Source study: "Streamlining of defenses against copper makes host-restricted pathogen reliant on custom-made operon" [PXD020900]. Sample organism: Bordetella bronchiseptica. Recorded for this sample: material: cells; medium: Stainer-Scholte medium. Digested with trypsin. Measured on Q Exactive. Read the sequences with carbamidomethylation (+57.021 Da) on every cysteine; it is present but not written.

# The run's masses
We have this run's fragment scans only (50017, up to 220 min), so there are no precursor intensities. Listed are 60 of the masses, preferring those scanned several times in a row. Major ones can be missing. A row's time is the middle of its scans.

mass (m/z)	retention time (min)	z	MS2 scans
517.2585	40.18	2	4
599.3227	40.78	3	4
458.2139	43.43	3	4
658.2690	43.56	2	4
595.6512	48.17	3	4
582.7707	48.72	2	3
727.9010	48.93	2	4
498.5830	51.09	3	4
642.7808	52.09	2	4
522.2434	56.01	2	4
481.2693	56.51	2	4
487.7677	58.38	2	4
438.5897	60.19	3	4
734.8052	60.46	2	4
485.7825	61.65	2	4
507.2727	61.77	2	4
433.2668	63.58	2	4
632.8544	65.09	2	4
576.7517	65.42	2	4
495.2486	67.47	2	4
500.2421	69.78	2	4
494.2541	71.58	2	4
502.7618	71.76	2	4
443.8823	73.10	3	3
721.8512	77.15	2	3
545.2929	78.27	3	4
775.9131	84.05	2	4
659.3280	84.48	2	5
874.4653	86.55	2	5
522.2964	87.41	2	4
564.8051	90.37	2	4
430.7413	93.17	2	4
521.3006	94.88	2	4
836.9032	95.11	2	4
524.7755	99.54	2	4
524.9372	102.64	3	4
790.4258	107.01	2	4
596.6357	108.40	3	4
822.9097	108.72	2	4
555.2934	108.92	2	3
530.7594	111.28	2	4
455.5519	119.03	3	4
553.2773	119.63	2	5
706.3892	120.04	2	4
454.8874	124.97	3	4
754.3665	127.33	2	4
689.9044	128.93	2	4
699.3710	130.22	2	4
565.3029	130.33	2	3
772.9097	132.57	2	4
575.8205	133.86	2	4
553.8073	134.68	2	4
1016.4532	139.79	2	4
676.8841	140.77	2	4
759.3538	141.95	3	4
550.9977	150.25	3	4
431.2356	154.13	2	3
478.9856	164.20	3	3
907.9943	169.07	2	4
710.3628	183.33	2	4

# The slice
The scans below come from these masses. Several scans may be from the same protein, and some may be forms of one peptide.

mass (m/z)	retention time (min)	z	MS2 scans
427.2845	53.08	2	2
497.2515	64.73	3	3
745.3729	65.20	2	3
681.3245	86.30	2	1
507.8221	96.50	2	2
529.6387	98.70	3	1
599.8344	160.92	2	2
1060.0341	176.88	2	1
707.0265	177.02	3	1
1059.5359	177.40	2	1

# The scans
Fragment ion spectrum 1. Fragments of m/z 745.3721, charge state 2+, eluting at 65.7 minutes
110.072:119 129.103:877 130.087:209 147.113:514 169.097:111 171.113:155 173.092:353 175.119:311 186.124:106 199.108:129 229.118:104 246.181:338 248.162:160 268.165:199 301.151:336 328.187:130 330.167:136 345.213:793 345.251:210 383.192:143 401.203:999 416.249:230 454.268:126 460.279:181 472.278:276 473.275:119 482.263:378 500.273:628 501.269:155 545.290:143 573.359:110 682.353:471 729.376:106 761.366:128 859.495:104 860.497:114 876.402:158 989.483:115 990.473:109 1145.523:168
Proposed sequence: KGDTVIDTDEAPTK
Chance of being right: 0.99
Alternative assignments: n/a
Source protein: Acetyl-CoA acetyltransferase (BB4947, A0A0H3LYK1)
Peak assignments:
- 129.103: y1-H2O
- 345.213: y3
- 147.113: y1
- 301.151: b3
- 416.249: y4
- 130.087: y1-NH3
- 1145.523: b11
- 248.162: y2
- 876.402: y8
- 501.269: b5
- 545.290: y5
- 330.167: int. IDT
- 328.187: y3-NH3
- 761.366: y7
- 473.275: a5
- 989.483: y9
- 169.097: b2-NH3
- 186.124: b2
- 729.376: b7

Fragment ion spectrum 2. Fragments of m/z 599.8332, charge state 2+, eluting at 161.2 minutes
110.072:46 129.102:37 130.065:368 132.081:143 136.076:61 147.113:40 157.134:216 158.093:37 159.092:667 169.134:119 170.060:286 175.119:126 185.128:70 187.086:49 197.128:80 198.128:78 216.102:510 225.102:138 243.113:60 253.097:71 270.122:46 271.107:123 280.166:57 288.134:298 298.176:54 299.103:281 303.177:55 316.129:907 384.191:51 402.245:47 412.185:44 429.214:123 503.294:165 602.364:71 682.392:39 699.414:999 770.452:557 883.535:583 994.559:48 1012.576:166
Proposed sequence: WEIAPVTVAGR
Chance of being right: 0.99
Alternative assignments: n/a
Source protein: Acetyl-CoA acetyltransferase (BB4947, A0A0H3LYK1)
Peak assignments:
- 699.414: y7
- 316.129: b2
- 159.092: imm. W
- 883.535: y9
- 770.452: y8
- 288.134: a2
- 157.134: int. IA-CO
- 1012.576: y10
- 503.294: y5
- 175.119: y1
- 429.214: b3
- 169.134: int. PV-CO
- 197.128: int. PV
- 602.364: y6
- 185.128: int. IA
- 280.166: int. PVT-H2O
- 303.177: y3
- 298.176: int. PVT
- 994.559: y10-H2O
- 402.245: y4
- 682.392: y7-NH3
- 158.093: y1-NH3

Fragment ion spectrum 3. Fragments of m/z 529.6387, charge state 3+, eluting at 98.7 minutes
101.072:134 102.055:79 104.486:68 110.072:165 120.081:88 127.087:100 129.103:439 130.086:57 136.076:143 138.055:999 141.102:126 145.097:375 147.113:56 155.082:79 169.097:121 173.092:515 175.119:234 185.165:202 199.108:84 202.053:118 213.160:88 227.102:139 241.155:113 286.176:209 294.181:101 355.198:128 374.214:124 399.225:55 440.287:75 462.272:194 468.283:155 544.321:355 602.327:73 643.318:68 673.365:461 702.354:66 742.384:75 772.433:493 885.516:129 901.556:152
Proposed sequence: AM[+15.9949]PEKIPTLKPAFK
Chance of being right: 0.80
Alternative assignments: n/a
Source protein: Acetyl-CoA acetyltransferase (BB4947, A0A0H3LYK1), if the peptide is right
Peak assignments:
- 129.103: y1-H2O
- 462.272: y4
- 901.556: y8
- 294.181: y2
- 120.081: imm. F
- 102.055: imm. E
- 155.082: b2-CH4SO
- 130.086: y1-NH3
- 147.113: y1
Probably mixed in: TAIVEGLAQR/2 at m/z 529.30, with b2 173.092, y1 175.119, b3 286.176, y3 374.214, y5 544.321, y6 673.365, y7 772.433, y8 885.516

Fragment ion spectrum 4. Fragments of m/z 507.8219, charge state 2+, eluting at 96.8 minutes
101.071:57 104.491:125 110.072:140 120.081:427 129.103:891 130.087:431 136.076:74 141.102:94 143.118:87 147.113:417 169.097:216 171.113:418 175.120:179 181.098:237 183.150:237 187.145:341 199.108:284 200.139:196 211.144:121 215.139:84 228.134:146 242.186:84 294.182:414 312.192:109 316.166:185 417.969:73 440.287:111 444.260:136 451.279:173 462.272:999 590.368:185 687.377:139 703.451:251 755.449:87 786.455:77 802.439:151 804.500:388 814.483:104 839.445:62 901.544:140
Proposed sequence: IPTLKPAFK
Chance of being right: 0.99
Alternative assignments: n/a
Source protein: Acetyl-CoA acetyltransferase (BB4947, A0A0H3LYK1)
Peak assignments:
- 462.272: y4
- 129.103: y1-H2O
- 130.087: y1-NH3
- 120.081: imm. F
- 171.113: int. PT-CO
- 147.113: y1
- 294.182: y2
- 804.500: y7
- 187.145: int. TL-CO
- 199.108: int. PT
- 703.451: y6
- 183.150: a2
- 181.098: int. PT-H2O
- 169.097: int. PA
- 590.368: y5
- 316.166: int. PAF
- 451.279: y8++
- 901.544: y8
- 444.260: y4-H2O
- 211.144: b2
- 440.287: int. PTLK
- 312.192: b3
- 141.102: int. PA-CO
- 242.186: int. LK
- 215.139: int. TL

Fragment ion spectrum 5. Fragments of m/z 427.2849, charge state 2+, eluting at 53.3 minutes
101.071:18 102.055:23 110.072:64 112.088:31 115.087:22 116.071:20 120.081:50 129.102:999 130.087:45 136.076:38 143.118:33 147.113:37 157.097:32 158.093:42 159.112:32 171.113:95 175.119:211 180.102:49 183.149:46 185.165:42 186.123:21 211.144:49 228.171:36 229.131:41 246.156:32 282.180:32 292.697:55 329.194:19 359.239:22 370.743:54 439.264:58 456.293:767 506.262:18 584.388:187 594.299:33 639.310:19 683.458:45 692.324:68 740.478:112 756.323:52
Proposed sequence: LGVKPLAR
Chance of being right: 0.99
Alternative assignments: n/a
Source protein: Acetyl-CoA acetyltransferase (BB4947, A0A0H3LYK1)
Peak assignments:
- 129.102: int. GV-CO
- 456.293: y4
- 175.119: y1
- 584.388: y5
- 740.478: y7
- 171.113: b2
- 439.264: y4-NH3
- 292.697: y5++
- 370.743: y7++
- 211.144: int. PL
- 183.149: int. PL-CO
- 683.458: y6
- 158.093: y1-NH3
- 229.131: y2-NH3
- 228.171: int. VK
- 143.118: a2
- 157.097: int. GV
- 246.156: y2
- 282.180: int. PLA
- 112.088: imm. R-NH3
- 359.239: y3

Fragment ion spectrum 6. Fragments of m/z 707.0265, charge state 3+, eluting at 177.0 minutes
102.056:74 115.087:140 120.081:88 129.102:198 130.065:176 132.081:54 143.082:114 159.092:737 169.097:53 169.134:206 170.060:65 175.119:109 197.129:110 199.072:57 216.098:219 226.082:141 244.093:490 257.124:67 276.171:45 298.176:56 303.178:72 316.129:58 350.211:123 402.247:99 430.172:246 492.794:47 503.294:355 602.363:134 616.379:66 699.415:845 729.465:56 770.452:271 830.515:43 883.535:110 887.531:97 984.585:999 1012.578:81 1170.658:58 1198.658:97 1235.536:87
Proposed sequence: AANEDGSFKWEIAPVTVAGR with an M+1 precursor
Chance of being right: 0.99
Alternative assignments: n/a
Source protein: Acetyl-CoA acetyltransferase (BB4947, A0A0H3LYK1)
Peak assignments:
- 699.415: y7
- 159.092: imm. W
- 244.093: int. NE
- 503.294: y5
- 770.452: y8
- 216.098: int. NE-CO
- 169.134: int. PV-CO
- 226.082: int. NE-H2O
- 115.087: a2
- 602.363: y6
- 350.211: y7++
- 143.082: b2
- 883.535: y9
- 197.129: int. PV
- 175.119: y1
- 402.247: y4
- 1198.658: y11
- 120.081: imm. F
- 1235.536: b11
- 1012.578: y10
- 102.056: imm. E
- 303.178: y3
- 257.124: b3
- 316.129: int. WE
- 298.176: int. PVT
- 169.097: int. AP
- 276.171: int. FK

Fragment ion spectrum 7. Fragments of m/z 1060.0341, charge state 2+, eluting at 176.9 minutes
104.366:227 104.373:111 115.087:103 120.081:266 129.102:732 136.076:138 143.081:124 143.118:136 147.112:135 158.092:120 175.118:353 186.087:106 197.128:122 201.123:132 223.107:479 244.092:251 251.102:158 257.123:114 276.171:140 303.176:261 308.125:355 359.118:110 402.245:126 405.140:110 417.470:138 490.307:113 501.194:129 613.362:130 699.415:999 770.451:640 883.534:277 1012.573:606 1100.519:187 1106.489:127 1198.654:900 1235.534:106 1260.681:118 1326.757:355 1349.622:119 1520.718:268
Proposed sequence: AANEDGSFKWEIAPVTVAGR with an M+1 precursor
Chance of being right: 0.99
Alternative assignments: n/a
Source protein: Acetyl-CoA acetyltransferase (BB4947, A0A0H3LYK1)
Peak assignments:
- 699.415: y7
- 1198.654: y11
- 770.451: y8
- 1012.573: y10
- 1326.757: y12
- 175.118: y1
- 883.534: y9
- 120.081: imm. F
- 303.176: y3
- 244.092: int. NE
- 276.171: int. FK
- 201.123: int. VT
- 501.194: b5
- 1106.489: b10
- 402.245: y4
- 143.081: b2
- 197.128: int. PV
- 158.092: y1-NH3
- 257.123: b3
- 359.118: int. NED
- 186.087: int. AN
- 1235.534: b11
- 115.087: a2

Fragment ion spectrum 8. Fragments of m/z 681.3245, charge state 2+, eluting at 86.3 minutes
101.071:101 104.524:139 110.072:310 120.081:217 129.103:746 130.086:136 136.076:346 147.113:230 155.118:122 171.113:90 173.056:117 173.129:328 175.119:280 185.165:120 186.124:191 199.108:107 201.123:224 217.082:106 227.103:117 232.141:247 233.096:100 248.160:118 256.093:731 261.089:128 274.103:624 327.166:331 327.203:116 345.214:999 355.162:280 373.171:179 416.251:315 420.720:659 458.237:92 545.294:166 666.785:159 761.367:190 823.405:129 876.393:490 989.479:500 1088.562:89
Relative to scan 1, this peptide measures about 128.10 Da lighter. Shared peaks include scan 1's y1, y2, y3, y4, y5, y7, y8 and y9. Moved by the same mass: scan 1's b3 to 173.056 (b2 here), b5 to 373.171 (b4 here).
Proposed sequence: GDTVIDTDEAPTK
Chance of being right: 0.99
Alternative assignments: n/a
Source protein: Acetyl-CoA acetyltransferase (BB4947, A0A0H3LYK1)
Peak assignments:
- 345.214: y3
- 129.103: y1-H2O
- 256.093: b3-H2O
- 274.103: b3
- 989.479: y9
- 876.393: y8
- 173.129: int. TV-CO
- 416.251: y4
- 355.162: b4-H2O
- 147.113: y1
- 201.123: int. TV
- 761.367: y7
- 373.171: b4
- 545.294: y5
- 130.086: y1-NH3
- 248.160: y2
- 173.056: b2
- 327.203: y3-H2O
- 199.108: int. PT
- 217.082: int. DT
- 171.113: int. PT-CO

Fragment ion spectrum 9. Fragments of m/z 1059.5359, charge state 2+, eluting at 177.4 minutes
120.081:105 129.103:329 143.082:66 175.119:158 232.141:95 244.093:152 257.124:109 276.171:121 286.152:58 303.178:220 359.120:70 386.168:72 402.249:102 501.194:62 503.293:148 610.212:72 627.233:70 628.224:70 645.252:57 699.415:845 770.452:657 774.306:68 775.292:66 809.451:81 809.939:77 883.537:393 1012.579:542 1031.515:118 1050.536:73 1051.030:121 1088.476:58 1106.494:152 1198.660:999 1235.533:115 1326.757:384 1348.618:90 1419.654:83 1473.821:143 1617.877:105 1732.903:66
Relative to scan 2, the neutral mass is about 919.41 Da heavier. Shared peaks include scan 2's y1, y3, y4, y5, y7, y8, y9 and y10. Moved by the same mass: that scan's b2 to 1235.533 (b11 here), b3 to 1348.618 (b12 here).
Proposed sequence: AANEDGSFKWEIAPVTVAGR
Chance of being right: 0.99
Alternative assignments: n/a
Source protein: Acetyl-CoA acetyltransferase (BB4947, A0A0H3LYK1)
Peak assignments:
- 1198.660: y11
- 699.415: y7
- 770.452: y8
- 1012.579: y10
- 883.537: y9
- 1326.757: y12
- 303.178: y3
- 175.119: y1
- 244.093: int. NE
- 1106.494: b10
- 503.293: y5
- 1473.821: y13
- 1051.030: parent-NH3++
- 276.171: int. FK
- 1235.533: b11
- 257.124: b3
- 1617.877: y15
- 120.081: imm. F
- 402.249: y4
- 232.141: y2
- 1348.618: b12
- 1419.654: b13
- 1050.536: parent-H2O++
- 386.168: b4
- 359.120: int. NED
- 628.224: b7-NH3
- 627.233: b7-H2O
- 774.306: b8-H2O
- 775.292: b8-NH3
- 143.082: b2
- 1732.903: y16
- 501.194: b5
- 1088.476: b10-H2O
- 286.152: y3-NH3
- 645.252: b7

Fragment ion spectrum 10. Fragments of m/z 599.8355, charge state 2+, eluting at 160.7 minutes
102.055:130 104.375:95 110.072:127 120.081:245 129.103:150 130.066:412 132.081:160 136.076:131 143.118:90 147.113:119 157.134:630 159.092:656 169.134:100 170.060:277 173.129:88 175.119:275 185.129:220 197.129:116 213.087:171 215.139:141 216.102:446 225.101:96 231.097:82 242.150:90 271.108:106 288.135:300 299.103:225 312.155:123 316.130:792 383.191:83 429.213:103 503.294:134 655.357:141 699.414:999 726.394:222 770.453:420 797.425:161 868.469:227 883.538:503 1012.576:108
Same precursor as scan 2. Shared peaks include that scan's b2, b3, y1, y5, y7, y8, y9 and y10.
Proposed sequence: WEIAPVTVAGR
Chance of being right: 0.99
Alternative assignments: n/a
Source protein: Acetyl-CoA acetyltransferase (BB4947, A0A0H3LYK1)
Peak assignments:
- 699.414: y7
- 316.130: b2
- 159.092: imm. W
- 157.134: int. IA-CO
- 883.538: y9
- 770.453: y8
- 288.135: a2
- 175.119: y1
- 185.129: int. IA
- 797.425: b7
- 503.294: y5
- 102.055: imm. E
- 197.129: int. PV
- 1012.576: y10
- 429.213: b3
- 169.134: int. PV-CO

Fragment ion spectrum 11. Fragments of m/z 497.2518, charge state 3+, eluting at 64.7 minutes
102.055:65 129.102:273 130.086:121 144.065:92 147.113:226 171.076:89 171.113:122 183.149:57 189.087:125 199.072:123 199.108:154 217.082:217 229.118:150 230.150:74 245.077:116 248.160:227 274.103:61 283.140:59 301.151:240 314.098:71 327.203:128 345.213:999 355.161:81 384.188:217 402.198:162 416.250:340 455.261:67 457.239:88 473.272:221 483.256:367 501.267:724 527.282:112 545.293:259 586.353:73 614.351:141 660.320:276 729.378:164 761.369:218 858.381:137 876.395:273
Same neutral mass as scan 1, at another charge. Recurring here: that scan's b7, y1, y2, y3, y4, y5, y7 and y8.
Proposed sequence: KGDTVIDTDEAPTK
Chance of being right: 0.99
Alternative assignments: n/a
Source protein: Acetyl-CoA acetyltransferase (BB4947, A0A0H3LYK1)
Peak assignments:
- 345.213: y3
- 501.267: b5
- 483.256: b5-H2O
- 416.250: y4
- 660.320: y6
- 876.395: y8
- 129.102: y1-H2O
- 545.293: y5
- 301.151: b3
- 248.160: y2
- 147.113: y1
- 473.272: a5
- 761.369: y7
- 217.082: int. DT
- 384.188: b4-H2O
- 729.378: b7
- 402.198: b4
- 199.108: int. PT
- 229.118: int. ID
- 614.351: b6
- 858.381: y8-H2O
- 327.203: y3-H2O
- 189.087: int. DT-CO
- 199.072: int. DT-H2O
- 171.113: int. PT-CO
- 130.086: y1-NH3
- 245.077: int. DE
- 527.282: y5-H2O
- 230.150: y2-H2O
- 586.353: a6
- 102.055: imm. E
- 274.103: int. GDT
- 283.140: b3-H2O

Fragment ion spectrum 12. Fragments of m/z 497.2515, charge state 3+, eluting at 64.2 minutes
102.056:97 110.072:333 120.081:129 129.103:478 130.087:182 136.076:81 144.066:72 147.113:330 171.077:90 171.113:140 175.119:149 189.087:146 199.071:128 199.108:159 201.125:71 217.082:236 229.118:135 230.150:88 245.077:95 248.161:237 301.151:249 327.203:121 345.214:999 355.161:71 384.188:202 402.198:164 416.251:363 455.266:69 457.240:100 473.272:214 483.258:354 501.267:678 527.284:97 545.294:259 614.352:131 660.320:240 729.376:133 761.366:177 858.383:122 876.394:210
The same precursor as scan 11. The peaks in common include scan 11's y1, y2, y3, y4, y5, y6, y7 and y8.
Proposed sequence: KGDTVIDTDEAPTK
Chance of being right: 0.99
Alternative assignments: n/a
Source protein: Acetyl-CoA acetyltransferase (BB4947, A0A0H3LYK1)
Peak assignments:
- 345.214: y3
- 501.267: b5
- 129.103: y1-H2O
- 416.251: y4
- 483.258: b5-H2O
- 147.113: y1
- 545.294: y5
- 301.151: b3
- 660.320: y6
- 248.161: y2
- 217.082: int. DT
- 473.272: a5
- 876.394: y8
- 384.188: b4-H2O
- 130.087: y1-NH3
- 761.366: y7
- 402.198: b4
- 199.108: int. PT
- 189.087: int. DT-CO
- 171.113: int. PT-CO
- 229.118: int. ID
- 729.376: b7
- 614.352: b6
- 199.071: int. DT-H2O
- 858.383: y8-H2O
- 327.203: y3-H2O
- 527.284: y5-H2O
- 102.056: imm. E
- 245.077: int. DE
- 230.150: y2-H2O
- 201.125: int. TV

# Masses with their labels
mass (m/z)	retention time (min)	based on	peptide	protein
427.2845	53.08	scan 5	LGVKPLAR	Acetyl-CoA acetyltransferase (A0A0H3LYK1)
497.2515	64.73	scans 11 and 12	KGDTVIDTDEAPTK	Acetyl-CoA acetyltransferase (A0A0H3LYK1)
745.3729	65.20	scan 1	KGDTVIDTDEAPTK	Acetyl-CoA acetyltransferase (A0A0H3LYK1)
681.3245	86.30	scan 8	GDTVIDTDEAPTK	Acetyl-CoA acetyltransferase (A0A0H3LYK1)
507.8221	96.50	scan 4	IPTLKPAFK	Acetyl-CoA acetyltransferase (A0A0H3LYK1)
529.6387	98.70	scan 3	AM[+15.9949]PEKIPTLKPAFK (uncertain)	Acetyl-CoA acetyltransferase (A0A0H3LYK1), if the peptide is right
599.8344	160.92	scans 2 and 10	WEIAPVTVAGR	Acetyl-CoA acetyltransferase (A0A0H3LYK1)
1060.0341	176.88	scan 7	AANEDGSFKWEIAPVTVAGR with an M+1 precursor	Acetyl-CoA acetyltransferase (A0A0H3LYK1)
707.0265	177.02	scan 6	AANEDGSFKWEIAPVTVAGR with an M+1 precursor	Acetyl-CoA acetyltransferase (A0A0H3LYK1)
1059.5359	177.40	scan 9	AANEDGSFKWEIAPVTVAGR	Acetyl-CoA acetyltransferase (A0A0H3LYK1)

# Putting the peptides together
- Scans 1, 2, 4, 5, 6, 7, 8, 9, 10, 11 and 12: 6 peptides of Acetyl-CoA acetyltransferase (BB4947, A0A0H3LYK1). These scans cover residues 190-223, 229-237 and 268-275 of its 393 residues. Scan 3 may belong here too.